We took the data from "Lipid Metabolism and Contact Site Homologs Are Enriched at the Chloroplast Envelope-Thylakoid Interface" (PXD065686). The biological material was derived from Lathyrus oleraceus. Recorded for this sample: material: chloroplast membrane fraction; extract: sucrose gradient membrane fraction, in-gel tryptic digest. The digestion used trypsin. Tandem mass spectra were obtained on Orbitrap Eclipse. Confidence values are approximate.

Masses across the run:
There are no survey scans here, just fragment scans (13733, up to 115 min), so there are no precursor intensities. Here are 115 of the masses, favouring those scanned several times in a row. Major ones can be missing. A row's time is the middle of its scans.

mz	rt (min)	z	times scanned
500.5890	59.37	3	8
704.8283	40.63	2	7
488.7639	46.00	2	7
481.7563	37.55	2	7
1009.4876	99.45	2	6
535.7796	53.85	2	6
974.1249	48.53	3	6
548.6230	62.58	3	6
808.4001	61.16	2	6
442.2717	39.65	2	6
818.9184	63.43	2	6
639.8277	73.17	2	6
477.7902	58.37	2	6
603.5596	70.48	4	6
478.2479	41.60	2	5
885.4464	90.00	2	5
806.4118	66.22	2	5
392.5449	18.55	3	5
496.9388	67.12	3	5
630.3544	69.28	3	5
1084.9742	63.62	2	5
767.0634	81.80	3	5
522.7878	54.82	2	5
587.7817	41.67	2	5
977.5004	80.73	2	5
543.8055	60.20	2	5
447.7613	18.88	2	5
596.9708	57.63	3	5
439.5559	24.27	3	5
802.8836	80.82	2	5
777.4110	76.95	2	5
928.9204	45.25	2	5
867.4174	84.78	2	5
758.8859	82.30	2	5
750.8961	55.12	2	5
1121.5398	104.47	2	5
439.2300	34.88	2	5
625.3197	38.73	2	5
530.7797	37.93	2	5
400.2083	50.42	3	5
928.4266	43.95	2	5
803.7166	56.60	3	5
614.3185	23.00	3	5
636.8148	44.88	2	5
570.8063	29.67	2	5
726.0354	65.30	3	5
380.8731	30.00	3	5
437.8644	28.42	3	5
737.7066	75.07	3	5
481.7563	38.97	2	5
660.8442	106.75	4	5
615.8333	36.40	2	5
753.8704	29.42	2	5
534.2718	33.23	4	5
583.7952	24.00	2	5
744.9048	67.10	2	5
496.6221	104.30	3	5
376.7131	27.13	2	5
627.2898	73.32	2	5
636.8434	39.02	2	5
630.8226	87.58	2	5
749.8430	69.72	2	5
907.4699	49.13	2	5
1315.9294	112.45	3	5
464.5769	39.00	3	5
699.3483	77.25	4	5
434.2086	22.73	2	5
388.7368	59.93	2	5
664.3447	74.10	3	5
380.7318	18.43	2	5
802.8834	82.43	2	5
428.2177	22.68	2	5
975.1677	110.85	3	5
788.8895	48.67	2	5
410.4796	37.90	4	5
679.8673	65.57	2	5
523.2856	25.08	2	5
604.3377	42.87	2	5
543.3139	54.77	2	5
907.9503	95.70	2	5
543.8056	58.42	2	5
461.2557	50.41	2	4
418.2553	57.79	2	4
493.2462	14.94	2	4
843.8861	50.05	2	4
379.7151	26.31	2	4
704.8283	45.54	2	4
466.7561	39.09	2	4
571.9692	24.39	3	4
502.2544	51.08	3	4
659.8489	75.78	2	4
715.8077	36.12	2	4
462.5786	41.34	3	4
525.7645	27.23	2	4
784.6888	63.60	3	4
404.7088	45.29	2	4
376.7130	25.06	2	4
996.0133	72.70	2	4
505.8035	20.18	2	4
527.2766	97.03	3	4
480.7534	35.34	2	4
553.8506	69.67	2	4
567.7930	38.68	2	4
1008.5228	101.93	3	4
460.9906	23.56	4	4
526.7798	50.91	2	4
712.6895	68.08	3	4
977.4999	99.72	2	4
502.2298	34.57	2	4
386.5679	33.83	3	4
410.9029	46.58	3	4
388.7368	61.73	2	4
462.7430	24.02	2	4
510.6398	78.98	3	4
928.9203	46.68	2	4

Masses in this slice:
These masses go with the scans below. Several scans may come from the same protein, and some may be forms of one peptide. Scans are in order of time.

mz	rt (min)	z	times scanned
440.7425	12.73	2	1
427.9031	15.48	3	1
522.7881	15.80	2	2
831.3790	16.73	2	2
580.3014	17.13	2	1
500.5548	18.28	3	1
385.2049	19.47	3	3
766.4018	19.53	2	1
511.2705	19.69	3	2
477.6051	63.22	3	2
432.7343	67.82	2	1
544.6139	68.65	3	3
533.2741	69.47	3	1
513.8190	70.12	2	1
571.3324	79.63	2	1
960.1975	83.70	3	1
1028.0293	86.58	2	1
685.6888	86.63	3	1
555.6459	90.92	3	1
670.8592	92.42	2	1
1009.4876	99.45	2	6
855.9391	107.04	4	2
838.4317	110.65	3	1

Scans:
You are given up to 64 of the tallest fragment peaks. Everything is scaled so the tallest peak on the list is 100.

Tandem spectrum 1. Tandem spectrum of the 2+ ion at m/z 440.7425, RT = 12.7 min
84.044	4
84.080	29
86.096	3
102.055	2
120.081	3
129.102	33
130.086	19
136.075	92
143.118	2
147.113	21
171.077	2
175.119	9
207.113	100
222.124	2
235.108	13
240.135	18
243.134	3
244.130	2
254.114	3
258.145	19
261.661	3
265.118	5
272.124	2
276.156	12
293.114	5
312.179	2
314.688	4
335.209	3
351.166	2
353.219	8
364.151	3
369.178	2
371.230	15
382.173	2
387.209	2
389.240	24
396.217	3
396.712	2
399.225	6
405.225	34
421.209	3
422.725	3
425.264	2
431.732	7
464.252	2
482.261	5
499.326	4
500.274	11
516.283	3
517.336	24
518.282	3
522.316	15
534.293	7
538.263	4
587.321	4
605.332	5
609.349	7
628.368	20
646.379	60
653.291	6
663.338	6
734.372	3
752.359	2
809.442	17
Labelled peaks:
- a_2, 207.113
- imm(Y), 136.075
- y_5, 646.379
- y_6++, 405.225
- y_1-H2O, 129.102
- imm(K-NH3), 84.080
- y_3, 389.240
- y_4, 517.336
- y_1, 147.113
- y_5-H2O, 628.368
- y_1-NH3, 130.086
- y_2-H2O, 258.145
- y_6, 809.442
- y_3-H2O, 371.230
- b_2, 235.108
- y_2, 276.156
- int(EKLE), 500.274
- int(YEKL), 534.293
- int(YE), 293.114
- int(YE-CO), 265.118
- b_5, 605.332
- y_5-H2O++, 314.688
- y_4-H2O, 499.326
- b_5-H2O, 587.321
- imm(E-H2O), 84.044
- b_6, 734.372
- y_6-H2O++, 396.217
- b_3, 364.151
- int(YEK), 421.209
- imm(L/I), 86.096
- int(LE), 243.134
- imm(E), 102.055
- y_6-NH3++, 396.712
Best candidate: AYEKLEK (prob. 99%)
Protein: Ribosome-recycling factor, chloroplastic (KIW84_061683, A0A9D4W348)

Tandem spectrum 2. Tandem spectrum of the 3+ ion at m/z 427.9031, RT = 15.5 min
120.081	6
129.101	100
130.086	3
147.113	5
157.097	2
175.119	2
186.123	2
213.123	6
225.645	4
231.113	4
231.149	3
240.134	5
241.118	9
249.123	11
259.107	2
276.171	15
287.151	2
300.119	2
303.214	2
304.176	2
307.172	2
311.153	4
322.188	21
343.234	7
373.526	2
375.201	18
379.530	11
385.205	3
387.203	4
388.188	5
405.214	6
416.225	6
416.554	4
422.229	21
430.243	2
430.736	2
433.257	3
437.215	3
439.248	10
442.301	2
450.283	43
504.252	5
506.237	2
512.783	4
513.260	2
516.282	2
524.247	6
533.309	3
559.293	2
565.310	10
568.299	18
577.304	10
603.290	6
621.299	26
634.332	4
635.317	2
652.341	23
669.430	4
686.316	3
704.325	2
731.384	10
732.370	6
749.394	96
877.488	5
Labelled peaks:
- y_1-H2O, 129.101
- y_6, 749.394
- y_3, 450.283
- y_5, 652.341
- precursor-NH3+++, 422.229
- y_6++, 375.201
- b_9++, 568.299
- int(FK), 276.171
- y_9++, 577.304
- y_6-H2O, 731.384
- y_7++, 439.248
- y_4, 565.310
- b_2-NH3, 241.118
- y_6-NH3, 732.370
- imm(F), 120.081
- b_3, 405.214
- int(PSDFR), 603.290
- y_7, 877.488
- b_2-H2O, 240.134
- y_1, 147.113
- b_3-NH3, 388.188
- y_8++, 512.783
- y_5-H2O, 634.332
- b_3-H2O, 387.203
- y_3++, 225.645
- y_1-NH3, 130.086
- b_4, 533.309
- y_9+++, 385.205
- y_3-NH3, 433.257
- y_7-NH3++, 430.736
- int(PSD), 300.119
- b_4-NH3, 516.282
- y_5-NH3, 635.317
- y_7-H2O++, 430.243
- b_5-NH3++, 307.172
- b_9-H2O++, 559.293
- y_2, 303.214
- int(SDFR), 506.237
- int(FR), 304.176
Best candidate: KEFKPSDFRK (prob. 99%)
Protein: Large ribosomal subunit protein uL29c (KIW84_071468, A0A9D4ZW27)

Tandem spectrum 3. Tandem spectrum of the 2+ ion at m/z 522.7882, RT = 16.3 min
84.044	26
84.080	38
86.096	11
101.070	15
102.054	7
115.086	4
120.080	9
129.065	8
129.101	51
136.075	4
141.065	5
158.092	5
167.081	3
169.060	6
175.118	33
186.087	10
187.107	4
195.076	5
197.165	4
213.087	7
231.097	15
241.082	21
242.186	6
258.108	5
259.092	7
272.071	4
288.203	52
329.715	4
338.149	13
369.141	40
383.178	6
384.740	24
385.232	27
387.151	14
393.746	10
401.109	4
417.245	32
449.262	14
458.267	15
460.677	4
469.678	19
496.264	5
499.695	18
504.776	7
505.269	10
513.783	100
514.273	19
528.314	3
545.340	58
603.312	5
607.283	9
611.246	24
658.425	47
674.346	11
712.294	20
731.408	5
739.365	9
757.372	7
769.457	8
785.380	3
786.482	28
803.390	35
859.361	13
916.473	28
Labelled peaks:
- precursor-H2O++, 513.783
- y_4, 545.340
- y_2, 288.203
- y_5, 658.425
- b_3-H2O, 369.141
- imm(K-NH3), 84.080
- y_1, 175.118
- y_3, 417.245
- y_6, 786.482
- y_6-NH3++, 385.232
- imm(E-H2O), 84.044
- y_6-H2O++, 384.740
- b_2-H2O, 241.082
- precursor-NH3++, 514.273
- y_7++, 458.267
- imm(Q), 101.070
- a_2, 231.097
- y_7-H2O++, 449.262
- b_3, 387.151
- imm(L/I), 86.096
- y_6++, 393.746
- b_6-H2O, 739.365
- y_6-NH3, 769.457
- b_6, 757.372
- b_2, 259.092
- a_1, 102.054
- int(LK), 242.186
- y_1-NH3, 158.092
- int(EQ), 258.108
- y_5++, 329.715
- y_4-NH3, 528.314
Best candidate: EEQLKEIR (prob. 99%)
Protein: Large ribosomal subunit protein uL29c (KIW84_071468, A0A9D4ZW27)

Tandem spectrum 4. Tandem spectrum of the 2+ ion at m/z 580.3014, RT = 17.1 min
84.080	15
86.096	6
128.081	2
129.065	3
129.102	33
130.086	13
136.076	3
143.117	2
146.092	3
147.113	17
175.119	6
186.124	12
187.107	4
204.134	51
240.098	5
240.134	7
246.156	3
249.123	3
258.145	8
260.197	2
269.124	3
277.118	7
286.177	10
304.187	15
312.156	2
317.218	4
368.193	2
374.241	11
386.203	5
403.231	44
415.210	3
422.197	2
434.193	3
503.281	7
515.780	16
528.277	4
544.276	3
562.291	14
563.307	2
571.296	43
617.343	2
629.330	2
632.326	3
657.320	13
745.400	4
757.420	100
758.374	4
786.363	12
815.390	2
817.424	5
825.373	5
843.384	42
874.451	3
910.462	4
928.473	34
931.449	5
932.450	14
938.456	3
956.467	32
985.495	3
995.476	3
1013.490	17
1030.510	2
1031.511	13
Labelled peaks:
- y_2, 204.134
- precursor-H2O++, 571.296
- b_7, 843.384
- a_8, 928.473
- y_1-H2O, 129.102
- b_8, 956.467
- b_9, 1013.490
- y_1, 147.113
- y_9++, 515.780
- imm(K-NH3), 84.080
- y_1-NH3, 130.086
- b_5, 657.320
- y_2-H2O, 186.124
- b_6, 786.363
- y_4, 374.241
- y_5, 503.281
- imm(L/I), 86.096
- b_7-H2O, 825.373
- b_4, 528.277
- y_3, 317.218
- y_2-NH3, 187.107
- y_6, 632.326
- a_9, 985.495
- b_8-H2O, 938.456
- y_8, 874.451
- b_2-NH3, 269.124
- b_9-H2O, 995.476
- a_7, 815.390
- a_5, 629.330
- b_7++, 422.197
Best candidate: EREIEEGIGK (prob. 99%)
Protein: Large ribosomal subunit protein uL29c (KIW84_071468, A0A9D4ZW27)

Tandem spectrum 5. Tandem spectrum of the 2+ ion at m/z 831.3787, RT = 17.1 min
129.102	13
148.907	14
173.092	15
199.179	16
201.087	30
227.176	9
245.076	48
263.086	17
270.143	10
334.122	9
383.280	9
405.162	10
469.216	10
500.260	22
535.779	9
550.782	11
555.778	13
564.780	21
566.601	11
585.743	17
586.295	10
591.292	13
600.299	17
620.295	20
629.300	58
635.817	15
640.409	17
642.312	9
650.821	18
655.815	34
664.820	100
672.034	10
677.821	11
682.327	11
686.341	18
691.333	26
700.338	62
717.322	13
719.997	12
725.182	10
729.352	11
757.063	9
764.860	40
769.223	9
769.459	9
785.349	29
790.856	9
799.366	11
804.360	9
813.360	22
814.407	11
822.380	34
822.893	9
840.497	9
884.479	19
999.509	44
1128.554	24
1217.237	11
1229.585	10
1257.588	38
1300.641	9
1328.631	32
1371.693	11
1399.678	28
Labelled peaks:
- b_11++, 664.820
- b_12++, 700.338
- b_10++, 629.300
- y_2-H2O, 245.076
- b_8, 999.509
- b_13++, 764.860
- b_10, 1257.588
- b_11-H2O++, 655.815
- precursor-H2O++, 822.380
- b_11, 1328.631
- int(EA), 201.087
- b_12, 1399.678
- b_12-H2O++, 691.333
- b_9, 1128.554
- b_8++, 500.260
- b_9++, 564.780
- b_10-H2O++, 620.295
- b_7, 884.479
- y_2, 263.086
- b_5, 640.409
- a_2, 199.179
- int(EA-CO), 173.092
- b_9-H2O++, 555.778
- y_4, 405.162
- y_3, 334.122
- b_6, 769.459
- b_2, 227.176
- b_3, 383.280
- a_11, 1300.641
Best candidate: LLRKEEDDEEAAED (prob. 99%)
Protein: Large ribosomal subunit protein uL29c (KIW84_071468, A0A9D4ZW27)

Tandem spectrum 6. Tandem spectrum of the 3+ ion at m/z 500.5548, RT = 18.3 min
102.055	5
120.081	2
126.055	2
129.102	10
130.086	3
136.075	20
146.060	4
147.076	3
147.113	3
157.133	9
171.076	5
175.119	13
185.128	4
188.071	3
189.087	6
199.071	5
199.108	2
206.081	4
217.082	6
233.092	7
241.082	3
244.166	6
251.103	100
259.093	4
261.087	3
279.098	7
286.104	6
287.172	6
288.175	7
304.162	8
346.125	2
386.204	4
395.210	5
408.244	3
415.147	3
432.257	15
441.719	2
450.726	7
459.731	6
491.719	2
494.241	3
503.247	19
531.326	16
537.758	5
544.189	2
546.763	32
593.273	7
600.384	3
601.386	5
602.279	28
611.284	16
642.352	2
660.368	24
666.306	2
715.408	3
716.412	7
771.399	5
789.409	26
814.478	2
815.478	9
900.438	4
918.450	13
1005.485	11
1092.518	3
Labelled peaks:
- a_2, 251.103
- y_9++, 546.763
- y_10-H2O++, 602.279
- y_6, 789.409
- y_5, 660.368
- imm(Y), 136.075
- y_8++, 503.247
- y_4, 531.326
- y_10++, 611.284
- y_3, 432.257
- y_1, 175.119
- y_7, 918.450
- y_8, 1005.485
- y_2, 304.162
- y_7-H2O++, 450.726
- b_2, 279.098
- y_7++, 459.731
- int(ES-CO), 189.087
- int(ES), 217.082
- y_6-H2O, 771.399
- int(ES-H2O), 199.071
- y_9-H2O++, 537.758
- imm(E), 102.055
- y_6++, 395.210
- y_6-H2O++, 386.204
- int(EE), 259.093
- y_7-H2O, 900.438
- b_2-H2O, 261.087
- y_8-H2O++, 494.241
- int(EE-H2O), 241.082
- y_9, 1092.518
- int(SEE), 346.125
- y_5-H2O, 642.352
Best candidate: DYESSEEEVKER (prob. 99%)
Protein: Uncharacterized protein (KIW84_073633, A0A9D4VP79)

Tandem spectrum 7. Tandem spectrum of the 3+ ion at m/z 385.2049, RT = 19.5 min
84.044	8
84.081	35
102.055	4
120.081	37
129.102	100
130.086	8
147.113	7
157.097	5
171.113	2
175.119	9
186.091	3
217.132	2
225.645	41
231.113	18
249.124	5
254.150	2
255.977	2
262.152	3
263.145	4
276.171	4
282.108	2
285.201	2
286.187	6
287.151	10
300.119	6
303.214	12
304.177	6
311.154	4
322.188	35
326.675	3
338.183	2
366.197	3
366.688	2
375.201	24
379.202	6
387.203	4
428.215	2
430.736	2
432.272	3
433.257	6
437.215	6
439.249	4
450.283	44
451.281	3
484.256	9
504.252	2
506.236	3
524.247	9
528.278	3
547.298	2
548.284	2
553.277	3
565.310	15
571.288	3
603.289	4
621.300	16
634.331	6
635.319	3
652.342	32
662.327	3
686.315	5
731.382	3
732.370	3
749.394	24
Compared with scan 2, this peptide measures about 128.09 Da lighter. Recurring here: scan 2's y_2, y_3, y_3++, y_4, y_5, y_6, y_6++ and y_7++. Moved by the same mass, divided by the ion's charge: that scan's b_9++ to 504.252 (b_8++ here).
Labelled peaks:
- y_1-H2O, 129.102
- y_3, 450.283
- y_3++, 225.645
- imm(F), 120.081
- imm(K-NH3), 84.081
- y_5, 652.342
- y_6++, 375.201
- y_6, 749.394
- y_4, 565.310
- y_2, 303.214
- b_4-H2O, 484.256
- y_1-NH3, 130.086
- imm(E-H2O), 84.044
- y_1, 147.113
- precursor-H2O+++, 379.202
- int(FR), 304.177
- y_2-NH3, 286.187
- int(PSD), 300.119
- y_5-H2O, 634.331
- y_3-NH3, 433.257
- b_6-H2O, 686.315
- a_2, 249.124
- y_7++, 439.249
- b_3-H2O, 387.203
- int(FK), 276.171
- a_1, 102.055
- int(PSDFR), 603.289
- y_5-NH3, 635.319
- y_5++, 326.675
- y_6-H2O, 731.382
- y_6-H2O++, 366.197
- int(SDFR), 506.236
- y_3-H2O, 432.272
- y_6-NH3, 732.370
- b_5-H2O, 571.288
- y_2-H2O, 285.201
- int(PSD-H2O), 282.108
- b_8++, 504.252
- int(KPSD), 428.215
- y_3-NH3++, 217.132
- y_4-NH3, 548.284
- y_4-H2O, 547.298
- y_7-NH3++, 430.736
- y_6-NH3++, 366.688
Best candidate: EFKPSDFRK (prob. 99%)
Protein: Large ribosomal subunit protein uL29c (KIW84_071468, A0A9D4ZW27)

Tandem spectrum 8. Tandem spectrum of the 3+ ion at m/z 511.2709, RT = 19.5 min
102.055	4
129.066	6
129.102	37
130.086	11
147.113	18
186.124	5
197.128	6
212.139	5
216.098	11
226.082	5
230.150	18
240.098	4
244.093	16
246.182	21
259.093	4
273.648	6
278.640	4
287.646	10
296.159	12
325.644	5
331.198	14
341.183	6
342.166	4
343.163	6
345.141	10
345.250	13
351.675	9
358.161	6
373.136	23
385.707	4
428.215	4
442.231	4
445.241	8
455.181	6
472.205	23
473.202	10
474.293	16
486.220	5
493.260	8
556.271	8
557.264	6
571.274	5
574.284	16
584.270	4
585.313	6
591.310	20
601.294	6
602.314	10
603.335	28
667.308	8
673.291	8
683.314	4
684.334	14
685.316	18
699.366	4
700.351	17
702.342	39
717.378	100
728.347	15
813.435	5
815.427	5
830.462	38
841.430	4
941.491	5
Labelled peaks:
- y_6, 717.378
- b_6, 702.342
- y_7, 830.462
- y_1-H2O, 129.102
- y_5, 603.335
- int(NEEV), 472.205
- int(NEE), 373.136
- y_2, 246.182
- y_1, 147.113
- b_6-NH3, 685.316
- b_2, 230.150
- y_6-NH3, 700.351
- y_4, 474.293
- int(NE), 244.093
- b_5, 574.284
- b_3, 331.198
- b_6-H2O, 684.334
- y_3, 345.250
- y_1-NH3, 130.086
- int(TN), 216.098
- int(TNE), 345.141
- b_5++, 287.646
- int(TNEQ), 473.202
- b_6++, 351.675
- b_4, 445.241
- b_5-H2O, 556.271
- int(EEV), 358.161
- b_6-NH3++, 343.163
- b_2-H2O, 212.139
- int(NE-H2O), 226.082
- b_7, 815.427
- y_8-NH3, 941.491
- y_7-NH3, 813.435
- int(INEE), 486.220
- int(EE), 259.093
- imm(E), 102.055
- b_4-NH3, 428.215
- b_5-H2O++, 278.640
- y_6-H2O, 699.366
Best candidate: TKTNEQINEEVVK (prob. 99%)
Protein: Large ribosomal subunit protein uL29c (KIW84_071468, A0A9D4ZW27)

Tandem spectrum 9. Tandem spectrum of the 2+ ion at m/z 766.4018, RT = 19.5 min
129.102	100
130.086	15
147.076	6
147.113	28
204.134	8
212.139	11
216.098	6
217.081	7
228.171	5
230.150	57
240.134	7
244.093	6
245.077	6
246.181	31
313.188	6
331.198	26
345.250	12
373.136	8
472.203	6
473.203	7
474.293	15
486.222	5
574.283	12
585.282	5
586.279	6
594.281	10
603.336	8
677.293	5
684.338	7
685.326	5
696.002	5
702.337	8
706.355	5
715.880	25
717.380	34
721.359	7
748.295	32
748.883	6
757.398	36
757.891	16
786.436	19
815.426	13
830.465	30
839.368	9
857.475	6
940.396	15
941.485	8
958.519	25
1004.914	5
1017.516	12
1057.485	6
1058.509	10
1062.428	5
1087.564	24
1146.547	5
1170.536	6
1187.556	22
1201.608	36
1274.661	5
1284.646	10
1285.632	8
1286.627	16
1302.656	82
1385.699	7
Same neutral mass as scan 8, at another charge and at about the same time. Shared peaks include that scan's b_7, y_1, y_2, y_3, y_4, y_5, y_6 and y_7.
Labelled peaks:
- y_1-H2O, 129.102
- y_11, 1302.656
- b_2, 230.150
- y_10, 1201.608
- precursor-H2O++, 757.398
- y_6, 717.380
- y_2, 246.181
- y_7, 830.465
- y_1, 147.113
- b_3, 331.198
- y_12++, 715.880
- y_8, 958.519
- y_9, 1087.564
- b_10, 1187.556
- precursor-NH3++, 757.891
- b_11, 1286.627
- y_4, 474.293
- y_1-NH3, 130.086
- b_7, 815.426
- y_3, 345.250
- b_5, 574.283
- b_2-H2O, 212.139
- b_10++, 594.281
- y_11-H2O, 1284.646
- b_9, 1058.509
- y_5, 603.336
- b_6, 702.337
- y_11-NH3, 1285.632
- int(NEE), 373.136
- b_12, 1385.699
- int(TNEQ), 473.203
- b_6-H2O, 684.338
- int(NEEV), 472.203
- int(TN), 216.098
- int(NE), 244.093
- b_10-NH3, 1170.536
- b_3-H2O, 313.188
- y_2-H2O, 228.171
- int(INEE), 486.222
Best candidate: TKTNEQINEEVVK (prob. 99%)
Protein: Large ribosomal subunit protein uL29c (KIW84_071468, A0A9D4ZW27)

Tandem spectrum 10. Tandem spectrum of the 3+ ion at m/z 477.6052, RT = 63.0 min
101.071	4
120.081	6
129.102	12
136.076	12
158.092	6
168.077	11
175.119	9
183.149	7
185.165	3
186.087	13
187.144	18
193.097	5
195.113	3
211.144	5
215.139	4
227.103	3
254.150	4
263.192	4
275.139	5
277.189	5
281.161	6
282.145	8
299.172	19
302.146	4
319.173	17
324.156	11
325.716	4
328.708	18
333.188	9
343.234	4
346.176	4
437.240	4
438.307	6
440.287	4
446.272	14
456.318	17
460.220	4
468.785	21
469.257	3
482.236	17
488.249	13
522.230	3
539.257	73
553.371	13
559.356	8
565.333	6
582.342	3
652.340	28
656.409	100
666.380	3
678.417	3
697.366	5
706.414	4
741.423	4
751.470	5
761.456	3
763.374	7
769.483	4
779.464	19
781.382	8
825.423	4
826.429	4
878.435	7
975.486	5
Labelled peaks:
- y_5, 539.257
- y_6, 652.340
- b_7, 779.464
- a_2, 187.144
- y_3, 319.173
- b_4, 456.318
- y_4, 482.236
- y_9++, 488.249
- b_5, 553.371
- imm(Y), 136.076
- int(PPE), 324.156
- y_1, 175.119
- y_7, 781.382
- int(LP-CO), 183.149
- y_7-H2O, 763.374
- y_8, 878.435
- b_4-H2O, 438.307
- y_1-NH3, 158.092
- int(LP), 211.144
- y_9, 975.486
- a_7, 751.470
- b_5++, 277.189
- b_6++, 325.716
- b_2, 215.139
- y_3-NH3, 302.146
- int(LPPE), 437.240
- b_3, 343.234
- y_5-NH3, 522.230
- int(PE), 227.103
- b_7-H2O, 761.456
- int(PP), 195.113
Best candidate: TLKLPPELGYGSR (prob. 99%)
Protein: peptidylprolyl isomerase (KIW84_072207, A0A9D4VMD4)
Probable co-eluting peptide: GAGADIFFR (2+), giving b_3 186.087, y_3 469.257, y_4 582.342, y_5 697.366, y_7 825.423

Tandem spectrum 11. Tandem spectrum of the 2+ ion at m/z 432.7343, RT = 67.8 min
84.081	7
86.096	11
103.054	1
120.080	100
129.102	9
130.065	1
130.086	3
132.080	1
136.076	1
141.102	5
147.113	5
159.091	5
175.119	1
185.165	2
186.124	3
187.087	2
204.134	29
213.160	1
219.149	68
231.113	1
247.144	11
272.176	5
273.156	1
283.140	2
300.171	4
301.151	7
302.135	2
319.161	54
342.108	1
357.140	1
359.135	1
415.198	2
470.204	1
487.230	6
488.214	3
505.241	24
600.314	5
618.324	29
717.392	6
Labelled peaks:
- imm(F), 120.080
- a_2, 219.149
- y_3, 319.161
- y_2, 204.134
- y_5, 618.324
- y_4, 505.241
- b_2, 247.144
- imm(L/I), 86.096
- y_1-H2O, 129.102
- y_5-NH3++, 301.151
- imm(K-NH3), 84.081
- y_4-H2O, 487.230
- y_6, 717.392
- imm(W), 159.091
- y_1, 147.113
- int(LW-CO), 272.176
- int(LW), 300.171
- y_4-NH3, 488.214
- y_1-NH3, 130.086
- y_2-H2O, 186.124
- int(VL-CO), 185.165
- y_3-NH3, 302.135
- int(LWN[+0.9840]), 415.198
- int(WN[+0.9840]G), 359.135
- int(VL), 213.160
Best candidate: FVLWN[+0.9840]GK (prob. 99%)
Protein: Protoporphyrinogen oxidase (KIW84_064321, A0A9D5A5Z7)

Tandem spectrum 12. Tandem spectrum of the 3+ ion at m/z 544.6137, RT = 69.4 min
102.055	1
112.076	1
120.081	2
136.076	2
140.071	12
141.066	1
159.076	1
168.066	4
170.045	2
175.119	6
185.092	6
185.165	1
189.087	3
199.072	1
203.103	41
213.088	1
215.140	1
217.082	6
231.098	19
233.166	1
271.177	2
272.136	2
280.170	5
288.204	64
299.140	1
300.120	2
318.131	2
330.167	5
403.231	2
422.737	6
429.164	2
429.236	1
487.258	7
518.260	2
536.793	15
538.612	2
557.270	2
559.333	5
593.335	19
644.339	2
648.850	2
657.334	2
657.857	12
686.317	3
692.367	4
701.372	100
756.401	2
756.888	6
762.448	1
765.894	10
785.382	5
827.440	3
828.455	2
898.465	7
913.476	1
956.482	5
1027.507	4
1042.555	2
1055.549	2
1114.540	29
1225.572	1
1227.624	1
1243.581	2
Labelled peaks:
- y_12++, 701.372
- y_2, 288.204
- a_2, 203.103
- y_10++, 593.335
- b_2, 231.098
- y_9++, 536.793
- y_11++, 657.857
- y_13++, 765.894
- y_8++, 487.258
- y_1, 175.119
- y_7++, 422.737
- y_13-H2O++, 756.888
- int(ES), 217.082
- int(SEL), 330.167
- y_4, 559.333
- y_8-NH3, 956.482
- y_4++, 280.170
- y_12-H2O++, 692.367
- y_7-NH3, 827.440
- int(ES-CO), 189.087
- y_5-NH3, 657.334
- b_3, 318.131
- y_9-NH3, 1055.549
- precursor-H2O+++, 538.612
- b_3-H2O, 300.120
- y_11-H2O++, 648.850
- y_6-NH3, 756.401
- y_2-NH3, 271.177
- int(DR), 272.136
- y_3, 403.231
- b_4-H2O, 429.164
- b_2-H2O, 213.088
- int(ES-H2O), 199.072
- imm(E), 102.055
- int(SELV), 429.236
Best candidate: TESELVEAVDRDLR (prob. 99%)
Protein: Protoporphyrinogen oxidase (KIW84_064321, A0A9D5A5Z7)

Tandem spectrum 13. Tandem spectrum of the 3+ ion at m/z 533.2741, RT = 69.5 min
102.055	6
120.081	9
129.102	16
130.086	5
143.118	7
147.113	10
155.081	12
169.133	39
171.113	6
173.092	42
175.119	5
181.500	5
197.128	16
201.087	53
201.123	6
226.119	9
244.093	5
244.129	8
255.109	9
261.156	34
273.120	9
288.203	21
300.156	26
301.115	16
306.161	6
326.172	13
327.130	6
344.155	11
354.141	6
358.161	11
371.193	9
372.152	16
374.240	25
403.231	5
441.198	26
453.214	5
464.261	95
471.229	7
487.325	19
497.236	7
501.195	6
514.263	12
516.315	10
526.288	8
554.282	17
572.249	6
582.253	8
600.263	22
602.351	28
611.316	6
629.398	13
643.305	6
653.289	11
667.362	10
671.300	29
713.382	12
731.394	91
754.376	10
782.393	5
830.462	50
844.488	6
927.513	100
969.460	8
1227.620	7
Labelled peaks: no ion series assigned
Best candidate: no reliable match

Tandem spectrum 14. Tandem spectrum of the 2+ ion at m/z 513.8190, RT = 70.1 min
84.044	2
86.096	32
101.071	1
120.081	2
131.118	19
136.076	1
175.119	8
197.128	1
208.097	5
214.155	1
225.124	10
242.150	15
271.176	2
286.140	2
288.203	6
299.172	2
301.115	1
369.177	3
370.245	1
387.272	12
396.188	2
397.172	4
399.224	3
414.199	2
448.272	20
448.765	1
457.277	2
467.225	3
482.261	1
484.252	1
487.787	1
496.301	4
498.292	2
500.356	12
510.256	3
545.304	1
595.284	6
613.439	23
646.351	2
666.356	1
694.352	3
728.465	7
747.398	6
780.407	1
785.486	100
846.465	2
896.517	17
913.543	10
Labelled peaks:
- y_7, 785.486
- imm(L/I), 86.096
- y_5, 613.439
- y_8-H2O++, 448.272
- y_8-NH3, 896.517
- b_2, 242.150
- y_4, 500.356
- y_3, 387.272
- y_8, 913.543
- b_2-NH3, 225.124
- y_1, 175.119
- y_6, 728.465
- y_2, 288.203
- b_4-NH3, 397.172
- b_5-NH3, 510.256
- int(GDLL), 399.224
- imm(Q-NH3), 84.044
- b_4-H2O, 396.188
- y_8++, 457.277
- a_3, 271.176
- int(GDL), 286.140
- b_3, 299.172
- b_4, 414.199
- int(QGD), 301.115
- y_3-NH3, 370.245
- a_2, 214.155
- y_8-NH3++, 448.765
- imm(Q), 101.071
Best candidate: LQGDLLVLR (prob. 99%)
Protein: Large ribosomal subunit protein uL29c (KIW84_071468, A0A9D4ZW27)

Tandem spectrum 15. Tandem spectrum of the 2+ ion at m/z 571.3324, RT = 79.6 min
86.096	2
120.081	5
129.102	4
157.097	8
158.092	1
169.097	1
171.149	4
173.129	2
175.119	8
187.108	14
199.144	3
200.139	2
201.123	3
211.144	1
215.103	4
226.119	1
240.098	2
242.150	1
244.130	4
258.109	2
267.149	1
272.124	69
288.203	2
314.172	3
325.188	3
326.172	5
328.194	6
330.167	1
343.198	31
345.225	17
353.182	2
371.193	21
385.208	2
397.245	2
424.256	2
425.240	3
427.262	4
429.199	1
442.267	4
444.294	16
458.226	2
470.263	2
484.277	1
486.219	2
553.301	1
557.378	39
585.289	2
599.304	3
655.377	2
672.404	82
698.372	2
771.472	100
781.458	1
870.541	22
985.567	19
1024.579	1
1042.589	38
Labelled peaks:
- y_7, 771.472
- y_6, 672.404
- b_3, 272.124
- y_5, 557.378
- y_10, 1042.589
- a_4, 343.198
- y_8, 870.541
- b_4, 371.193
- y_9, 985.567
- y_3, 345.225
- y_4, 444.294
- int(DV-CO), 187.108
- y_1, 175.119
- b_2, 157.097
- int(VV-CO), 171.149
- int(DV), 215.103
- a_5, 442.267
- a_2, 129.102
- y_4-NH3, 427.262
- a_3, 244.130
- int(VV), 199.144
- int(DVV), 314.172
- b_5, 470.263
- y_2, 288.203
- y_6-NH3, 655.377
- b_7, 698.372
- imm(L/I), 86.096
- b_4-H2O, 353.182
- b_6, 585.289
- int(DLVG), 385.208
- y_1-NH3, 158.092
- int(DVVD), 429.199
- y_10-H2O, 1024.579
- y_9-H2O++, 484.277
Best candidate: VGDVVDLVGLR (prob. 99%)
Protein: Elongation factor Tu, chloroplastic (tufA, O24310)

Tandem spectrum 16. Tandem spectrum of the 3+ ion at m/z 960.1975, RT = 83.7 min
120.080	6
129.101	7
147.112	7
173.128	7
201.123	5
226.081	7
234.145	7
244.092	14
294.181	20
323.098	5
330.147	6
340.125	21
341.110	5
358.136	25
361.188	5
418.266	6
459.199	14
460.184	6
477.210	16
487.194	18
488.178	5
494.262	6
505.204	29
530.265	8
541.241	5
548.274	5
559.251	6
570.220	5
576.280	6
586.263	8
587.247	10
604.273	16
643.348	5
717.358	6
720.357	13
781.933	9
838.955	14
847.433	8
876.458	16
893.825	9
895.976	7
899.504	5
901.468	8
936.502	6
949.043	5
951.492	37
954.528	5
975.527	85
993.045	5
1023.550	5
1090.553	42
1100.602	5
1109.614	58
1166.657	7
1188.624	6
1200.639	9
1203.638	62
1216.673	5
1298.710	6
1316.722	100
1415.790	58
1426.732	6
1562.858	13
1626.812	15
Labelled peaks:
- y_13, 1316.722
- y_22++, 1109.614
- b_15, 1562.858
- b_15++, 781.933
- b_5-H2O, 530.265
- a_2, 173.128
- y_1, 147.112
- y_2, 234.145
- y_1-H2O, 129.101
- y_4, 418.266
- y_13-H2O, 1298.710
- b_2, 201.123
- y_22-H2O++, 1100.602
- y_24++, 1216.673
- y_18++, 899.504
- precursor-NH3+++, 954.528
- y_19++, 949.043
- b_5, 548.274
- b_6-H2O, 643.348
Best candidate: TVVM[+15.9949]TIPSHVASPLLRPLSSTAADALSK (prob. 85%) or other (prob. 15%)
Protein: Protoporphyrinogen oxidase (KIW84_064321, A0A9D5A5Z7)
Probable co-eluting peptide: ENNFVILDVRPEAEFK (2+), giving b_2 244.092, y_2 294.181, b_3 358.136, y_4 494.262, b_4 505.204, b_5 604.273, b_6 717.358, y_6 720.357, y_7 876.458, y_8 975.527, y_9 1090.553, b_10 1200.639, y_10 1203.638, y_12 1415.790, b_12 1426.732, b_14 1626.812

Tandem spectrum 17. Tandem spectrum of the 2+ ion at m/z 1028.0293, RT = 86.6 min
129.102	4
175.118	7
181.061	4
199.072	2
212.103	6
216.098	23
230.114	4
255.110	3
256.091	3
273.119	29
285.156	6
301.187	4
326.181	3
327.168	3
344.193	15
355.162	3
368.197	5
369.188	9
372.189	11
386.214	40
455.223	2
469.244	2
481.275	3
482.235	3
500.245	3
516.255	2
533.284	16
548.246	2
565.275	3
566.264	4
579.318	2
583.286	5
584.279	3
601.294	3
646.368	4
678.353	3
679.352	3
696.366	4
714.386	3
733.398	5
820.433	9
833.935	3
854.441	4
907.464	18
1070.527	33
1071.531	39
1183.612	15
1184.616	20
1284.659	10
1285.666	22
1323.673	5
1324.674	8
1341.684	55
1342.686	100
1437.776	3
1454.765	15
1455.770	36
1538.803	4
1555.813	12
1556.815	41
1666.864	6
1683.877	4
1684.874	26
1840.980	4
Labelled peaks:
- y_12, 1341.684
- y_3, 386.214
- y_9 iso1, 1071.531
- y_9, 1070.527
- b_3, 273.119
- b_2, 216.098
- y_10 iso1, 1184.616
- y_8, 907.464
- y_4, 533.284
- y_13, 1454.765
- a_4, 344.193
- y_10, 1183.612
- y_14, 1555.813
- b_4, 372.189
- y_11, 1284.659
- y_7, 820.433
- y_3-NH3, 369.188
- y_1, 175.118
- int(PN), 212.103
- int(QGV), 285.156
- y_6, 733.398
- b_6-H2O, 583.286
- y_12-H2O, 1323.673
- b_7-H2O, 696.366
- y_5, 646.368
- y_15, 1683.877
- b_9-H2O, 854.441
- int(QT), 230.114
- b_5-H2O, 482.235
- b_5, 500.245
- b_6, 601.294
- b_3-NH3, 256.091
- b_3-H2O, 255.110
- b_4-NH3, 355.162
- b_2-NH3, 199.072
- y_4-NH3, 516.255
Best candidate: SQGVQTLGTIYSSSLFPNR (prob. 99%)
Protein: Protoporphyrinogen oxidase (KIW84_064321, A0A9D5A5Z7)

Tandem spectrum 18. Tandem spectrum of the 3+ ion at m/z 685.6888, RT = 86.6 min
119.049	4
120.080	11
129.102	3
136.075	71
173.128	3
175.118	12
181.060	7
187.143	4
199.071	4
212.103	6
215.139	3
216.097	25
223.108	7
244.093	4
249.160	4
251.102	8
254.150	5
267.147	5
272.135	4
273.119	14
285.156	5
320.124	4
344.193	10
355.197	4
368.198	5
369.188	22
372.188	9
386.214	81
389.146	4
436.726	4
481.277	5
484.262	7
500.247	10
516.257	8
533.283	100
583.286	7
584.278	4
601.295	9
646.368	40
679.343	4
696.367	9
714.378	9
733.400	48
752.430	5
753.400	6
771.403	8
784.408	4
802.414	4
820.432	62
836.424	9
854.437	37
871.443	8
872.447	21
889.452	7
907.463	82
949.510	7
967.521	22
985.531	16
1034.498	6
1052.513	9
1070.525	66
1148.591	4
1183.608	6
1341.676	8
Same neutral mass as scan 17, at another charge and at about the same time. Shared peaks include scan 17's y_4, y_5, y_6, y_7, y_8, y_9, y_10 and y_12.
Labelled peaks:
- y_4, 533.283
- y_8, 907.463
- y_3, 386.214
- imm(Y), 136.075
- y_9, 1070.525
- y_7, 820.432
- y_6, 733.400
- y_5, 646.368
- b_9-H2O, 854.437
- b_2, 216.097
- b_10-H2O, 967.521
- y_3-NH3, 369.188
- b_9, 872.447
- b_10, 985.531
- b_3, 273.119
- y_1, 175.118
- imm(F), 120.080
- a_4, 344.193
- b_5, 500.247
- b_4, 372.188
- b_7-H2O, 696.367
- b_7, 714.378
- b_6, 601.295
- y_9-H2O, 1052.513
- y_4-NH3, 516.257
- int(YS), 251.102
- b_8, 771.403
- y_12, 1341.676
- y_8-H2O, 889.452
- b_6-H2O, 583.286
- int(YS-CO), 223.108
- int(PN), 212.103
- y_10, 1183.608
- y_4++, 267.147
- int(QGV), 285.156
- y_2-NH3, 272.135
- int(TL-CO), 187.143
- y_7-H2O, 802.414
- b_2-NH3, 199.071
- b_11, 1148.591
- int(TL), 215.139
Best candidate: SQGVQTLGTIYSSSLFPNR (prob. 99%)
Protein: Protoporphyrinogen oxidase (KIW84_064321, A0A9D5A5Z7)

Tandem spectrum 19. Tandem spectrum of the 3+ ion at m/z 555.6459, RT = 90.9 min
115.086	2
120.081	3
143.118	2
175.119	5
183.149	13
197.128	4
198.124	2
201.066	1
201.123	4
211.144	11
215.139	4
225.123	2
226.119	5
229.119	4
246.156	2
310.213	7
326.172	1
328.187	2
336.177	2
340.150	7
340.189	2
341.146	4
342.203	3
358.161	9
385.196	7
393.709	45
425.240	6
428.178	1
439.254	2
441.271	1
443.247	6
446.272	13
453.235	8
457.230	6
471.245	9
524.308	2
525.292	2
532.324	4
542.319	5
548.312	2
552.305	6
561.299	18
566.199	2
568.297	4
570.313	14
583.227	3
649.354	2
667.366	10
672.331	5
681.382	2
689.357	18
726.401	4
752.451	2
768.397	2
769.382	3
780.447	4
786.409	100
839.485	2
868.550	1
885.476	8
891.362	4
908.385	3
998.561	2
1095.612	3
Labelled peaks:
- y_7, 786.409
- y_7++, 393.709
- y_5, 561.299
- y_6, 689.357
- b_5, 570.313
- y_4, 446.272
- int(PI-CO), 183.149
- int(PI), 211.144
- b_6, 667.366
- b_4, 471.245
- b_3, 358.161
- y_8, 885.476
- b_4-H2O, 453.235
- y_7-NH3++, 385.196
- int(LVP), 310.213
- b_3-H2O, 340.150
- int(DLVP), 425.240
- y_8++, 443.247
- b_5-H2O, 552.305
- int(PQ), 226.119
- y_6-NH3, 672.331
- a_5, 542.319
- y_1, 175.119
- b_7, 780.447
- int(SI), 201.123
- a_2, 215.139
- int(VP), 197.128
- int(LD), 229.119
- int(PQD), 341.146
- y_10, 1095.612
- y_7-NH3, 769.382
- int(LDL), 342.203
- int(DLV), 328.187
- b_2-H2O, 225.123
- int(PQ-CO), 198.124
- y_10++, 548.312
- a_7, 752.451
- b_6-H2O, 649.354
- y_2, 246.156
- y_6-H2O++, 336.177
- y_7-H2O, 768.397
- y_9, 998.561
- int(LDLV), 441.271
- int(PQDS), 428.178
Best candidate: ELDLVPIVPQDSIAR (prob. 99%)
Protein: a variant or close relative of Ferritin (KIW84_021039, A0A9D4Y7B2)

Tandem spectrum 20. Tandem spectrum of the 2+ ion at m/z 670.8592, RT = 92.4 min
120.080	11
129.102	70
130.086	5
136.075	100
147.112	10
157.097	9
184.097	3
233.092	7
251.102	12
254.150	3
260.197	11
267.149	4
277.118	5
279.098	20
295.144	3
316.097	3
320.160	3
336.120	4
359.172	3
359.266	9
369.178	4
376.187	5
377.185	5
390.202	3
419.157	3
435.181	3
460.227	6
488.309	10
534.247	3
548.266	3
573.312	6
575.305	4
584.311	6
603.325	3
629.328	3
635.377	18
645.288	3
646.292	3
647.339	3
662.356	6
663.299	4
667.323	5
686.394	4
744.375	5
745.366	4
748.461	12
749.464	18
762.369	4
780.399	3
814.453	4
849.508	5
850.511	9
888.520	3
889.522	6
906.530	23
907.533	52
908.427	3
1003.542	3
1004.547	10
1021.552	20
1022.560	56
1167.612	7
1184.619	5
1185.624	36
Labelled peaks:
- imm(Y), 136.075
- a_2, 129.102
- y_8, 906.530
- y_9, 1021.552
- int(YD), 279.098
- y_5, 635.377
- y_6, 748.461
- int(YD-CO), 251.102
- y_2, 260.197
- imm(F), 120.080
- y_1, 147.112
- y_4, 488.309
- y_3, 359.266
- b_2, 157.097
- y_7, 849.508
- y_1-NH3, 130.086
- int(FE), 277.118
- int(FEV), 376.187
- y_10, 1184.619
- int(YDG), 336.120
- y_9-H2O, 1003.542
- int(LFE), 390.202
- b_3, 320.160
- y_8-H2O, 888.520
Best candidate: GVYDGTLFEVLK (prob. 99%)
Protein: Peroxygenase 4 (KIW84_061259, A0A9D4W514)

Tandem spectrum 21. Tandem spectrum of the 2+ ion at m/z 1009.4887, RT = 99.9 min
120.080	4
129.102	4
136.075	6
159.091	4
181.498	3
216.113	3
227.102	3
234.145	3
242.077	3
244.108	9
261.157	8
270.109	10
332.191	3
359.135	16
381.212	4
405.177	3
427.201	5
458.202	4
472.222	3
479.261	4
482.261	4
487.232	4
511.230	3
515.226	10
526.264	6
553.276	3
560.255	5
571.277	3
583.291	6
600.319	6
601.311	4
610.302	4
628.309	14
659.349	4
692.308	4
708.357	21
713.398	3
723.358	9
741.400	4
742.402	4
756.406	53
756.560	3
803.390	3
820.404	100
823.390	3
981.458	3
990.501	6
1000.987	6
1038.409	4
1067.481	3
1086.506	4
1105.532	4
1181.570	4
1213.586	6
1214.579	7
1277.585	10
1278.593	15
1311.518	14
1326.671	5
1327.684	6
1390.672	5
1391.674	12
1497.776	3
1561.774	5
Labelled peaks:
- y_8, 820.404
- y_8-CH4SO, 756.406
- b_3, 359.135
- y_13 iso1, 1278.593
- b_6, 628.309
- y_13, 1277.585
- b_5, 515.226
- b_2, 244.108
- y_7, 723.358
- y_3, 261.157
- y_13-CH4SO iso1, 1214.579
- precursor-NH3++, 1000.987
- y_14-CH4SO iso1, 1327.684
- y_13-CH4SO, 1213.586
- a_6, 600.319
- y_10, 990.501
- int(PPM[+15.9949]FA), 560.255
- y_14-CH4SO, 1326.671
- y_14, 1390.672
- y_1-H2O, 129.102
- y_5, 479.261
- imm(F), 120.080
- b_4, 458.202
- y_11, 1105.532
- a_5, 487.232
- imm(W), 159.091
- b_6-H2O, 610.302
- y_7-CH4SO, 659.349
- b_7, 741.400
- a_7, 713.398
- y_4, 332.191
- a_2, 216.113
- y_11++, 553.276
- b_11-H2O, 1067.481
Best candidate: GWDVGILGDDGIPPM[+15.9949]FAGGK (prob. 99%)
Protein: peptidylprolyl isomerase (KIW84_072207, A0A9D4VMD4)

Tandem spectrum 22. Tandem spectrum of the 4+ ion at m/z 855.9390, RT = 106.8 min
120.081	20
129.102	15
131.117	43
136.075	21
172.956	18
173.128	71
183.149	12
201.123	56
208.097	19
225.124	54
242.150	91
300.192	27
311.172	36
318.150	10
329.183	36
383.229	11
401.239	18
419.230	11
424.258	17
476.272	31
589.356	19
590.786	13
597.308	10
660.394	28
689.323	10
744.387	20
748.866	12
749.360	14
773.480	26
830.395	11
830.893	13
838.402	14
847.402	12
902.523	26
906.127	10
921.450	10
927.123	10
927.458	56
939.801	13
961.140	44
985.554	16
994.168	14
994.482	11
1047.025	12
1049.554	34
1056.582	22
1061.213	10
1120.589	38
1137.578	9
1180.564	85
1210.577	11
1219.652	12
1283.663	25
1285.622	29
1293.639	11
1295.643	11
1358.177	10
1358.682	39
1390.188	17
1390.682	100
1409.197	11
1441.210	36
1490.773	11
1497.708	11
Labelled peaks:
- b_2, 242.150
- b_2-NH3, 225.124
- y_10, 1120.589
- b_3, 329.183
- b_3-H2O, 311.172
- y_9, 1049.554
- y_4, 476.272
- y_6, 660.394
- int(SIV), 300.192
- y_7, 773.480
- y_8, 902.523
- y_11, 1283.663
- imm(Y), 136.075
- imm(F), 120.081
- y_5, 589.356
- int(SIVT), 401.239
- b_4-H2O, 424.258
- y_25++, 1390.188
- y_9-CH4SO, 985.554
- y_1-H2O, 129.102
- y_11-CH4SO, 1219.652
- int(ALYA), 419.230
- y_25+++, 927.123
- y_25-CH4SO++, 1358.177
Best candidate: LQSIVTPLSEFDHADKGDALYAM[+15.9949]ELALSLEK (prob. 90%)
Protein: Ferritin (KIW84_021039, A0A9D4Y7B2)

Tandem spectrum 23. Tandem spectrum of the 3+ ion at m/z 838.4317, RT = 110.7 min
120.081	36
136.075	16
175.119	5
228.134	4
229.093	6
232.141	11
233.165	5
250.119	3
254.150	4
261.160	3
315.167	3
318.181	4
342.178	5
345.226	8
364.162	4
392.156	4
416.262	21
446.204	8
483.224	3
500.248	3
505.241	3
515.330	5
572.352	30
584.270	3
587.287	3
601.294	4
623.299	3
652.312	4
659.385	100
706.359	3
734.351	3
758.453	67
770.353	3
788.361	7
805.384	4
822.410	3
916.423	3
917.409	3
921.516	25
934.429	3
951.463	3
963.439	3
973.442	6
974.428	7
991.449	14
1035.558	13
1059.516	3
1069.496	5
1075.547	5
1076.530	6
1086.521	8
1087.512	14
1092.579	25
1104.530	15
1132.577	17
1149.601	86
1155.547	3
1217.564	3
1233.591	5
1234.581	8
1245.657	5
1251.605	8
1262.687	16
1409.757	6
Labelled peaks:
- y_7, 659.385
- y_12, 1149.601
- y_8, 758.453
- imm(F), 120.081
- y_6, 572.352
- y_11, 1092.579
- y_9, 921.516
- y_4, 416.262
- y_12-NH3, 1132.577
- y_13, 1262.687
- imm(Y), 136.075
- b_11, 1104.530
- b_10, 991.449
- b_11-NH3, 1087.512
- y_10, 1035.558
- y_2, 232.141
- b_12-NH3, 1234.581
- b_11-H2O, 1086.521
- y_3, 345.226
- b_12, 1251.605
- b_8-NH3, 788.361
- b_10-NH3, 974.428
- int(NN), 229.093
- b_10-H2O, 973.442
- y_14, 1409.757
- y_13-NH3, 1245.657
- y_11-NH3, 1075.547
- int(LF-CO), 233.165
- y_5, 515.330
- int(LNN), 342.178
- b_12-H2O, 1233.591
- y_1, 175.119
- b_3-H2O, 254.150
- int(LN), 228.134
- b_8, 805.384
- b_6, 601.294
- int(GGNY), 392.156
- int(GLF), 318.181
- int(LF), 261.160
- b_9-NH3, 917.409
- b_6-NH3, 584.270
- b_9, 934.429
- b_5-NH3, 483.224
- int(SLN), 315.167
- b_5, 500.248
- b_9-H2O, 916.423
Best candidate: ASLNNTGFEGLFLGGNYVSGVALGR (prob. 99%)
Protein: Protoporphyrinogen oxidase (KIW84_064321, A0A9D5A5Z7)

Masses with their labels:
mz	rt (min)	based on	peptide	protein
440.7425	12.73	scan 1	AYEKLEK	Ribosome-recycling factor, chloroplastic (A0A9D4W348)
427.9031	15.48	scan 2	KEFKPSDFRK	Large ribosomal subunit protein uL29c (A0A9D4ZW27)
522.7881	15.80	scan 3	EEQLKEIR	Large ribosomal subunit protein uL29c (A0A9D4ZW27)
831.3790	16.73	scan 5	LLRKEEDDEEAAED	Large ribosomal subunit protein uL29c (A0A9D4ZW27)
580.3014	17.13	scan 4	EREIEEGIGK	Large ribosomal subunit protein uL29c (A0A9D4ZW27)
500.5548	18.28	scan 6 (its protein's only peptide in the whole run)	DYESSEEEVKER	Uncharacterized protein (A0A9D4VP79) (rests on one peptide)
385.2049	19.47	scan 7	EFKPSDFRK	Large ribosomal subunit protein uL29c (A0A9D4ZW27)
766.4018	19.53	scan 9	TKTNEQINEEVVK	Large ribosomal subunit protein uL29c (A0A9D4ZW27)
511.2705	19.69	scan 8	TKTNEQINEEVVK	Large ribosomal subunit protein uL29c (A0A9D4ZW27)
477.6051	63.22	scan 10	TLKLPPELGYGSR	peptidylprolyl isomerase (A0A9D4VMD4)
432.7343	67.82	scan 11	FVLWN[+0.9840]GK	Protoporphyrinogen oxidase (A0A9D5A5Z7)
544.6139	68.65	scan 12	TESELVEAVDRDLR	Protoporphyrinogen oxidase (A0A9D5A5Z7)
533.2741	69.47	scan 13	unassigned	-
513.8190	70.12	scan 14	LQGDLLVLR	Large ribosomal subunit protein uL29c (A0A9D4ZW27)
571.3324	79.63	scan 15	VGDVVDLVGLR	tufA
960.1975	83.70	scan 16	TVVM[+15.9949]TIPSHVASPLLRPLSSTAADALSK	Protoporphyrinogen oxidase (A0A9D5A5Z7)
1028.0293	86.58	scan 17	SQGVQTLGTIYSSSLFPNR	Protoporphyrinogen oxidase (A0A9D5A5Z7)
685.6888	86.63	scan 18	SQGVQTLGTIYSSSLFPNR	Protoporphyrinogen oxidase (A0A9D5A5Z7)
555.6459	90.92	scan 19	ELDLVPIVPQDSIAR	a variant or close relative of Ferritin (A0A9D4Y7B2)
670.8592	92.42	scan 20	GVYDGTLFEVLK	Peroxygenase 4 (A0A9D4W514)
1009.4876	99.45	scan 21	GWDVGILGDDGIPPM[+15.9949]FAGGK	peptidylprolyl isomerase (A0A9D4VMD4)
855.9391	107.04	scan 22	LQSIVTPLSEFDHADKGDALYAM[+15.9949]ELALSLEK	Ferritin (A0A9D4Y7B2)
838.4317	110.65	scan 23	ASLNNTGFEGLFLGGNYVSGVALGR	Protoporphyrinogen oxidase (A0A9D5A5Z7)

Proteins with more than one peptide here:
- Scans 2, 3, 4, 5, 7, 8, 9 and 14: 7 peptides of Large ribosomal subunit protein uL29c (KIW84_071468, A0A9D4ZW27). These scans cover residues 57-86, 93-102, 116-125 and 153-166 of its 166 residues.
- Scans 10 and 21: 2 peptides of peptidylprolyl isomerase (KIW84_072207, A0A9D4VMD4). These scans cover residues 155-174 and 176-188 of its 215 residues.
- Scans 11, 12, 16, 17, 18 and 23: 5 peptides of Protoporphyrinogen oxidase (KIW84_064321, A0A9D5A5Z7). These scans cover residues 153-159, 340-367, 405-423, 447-460 and 499-523 of its 550 residues.
- Scans 19 and 22: 2 peptides of Ferritin (KIW84_021039, A0A9D4Y7B2) or of its close relatives.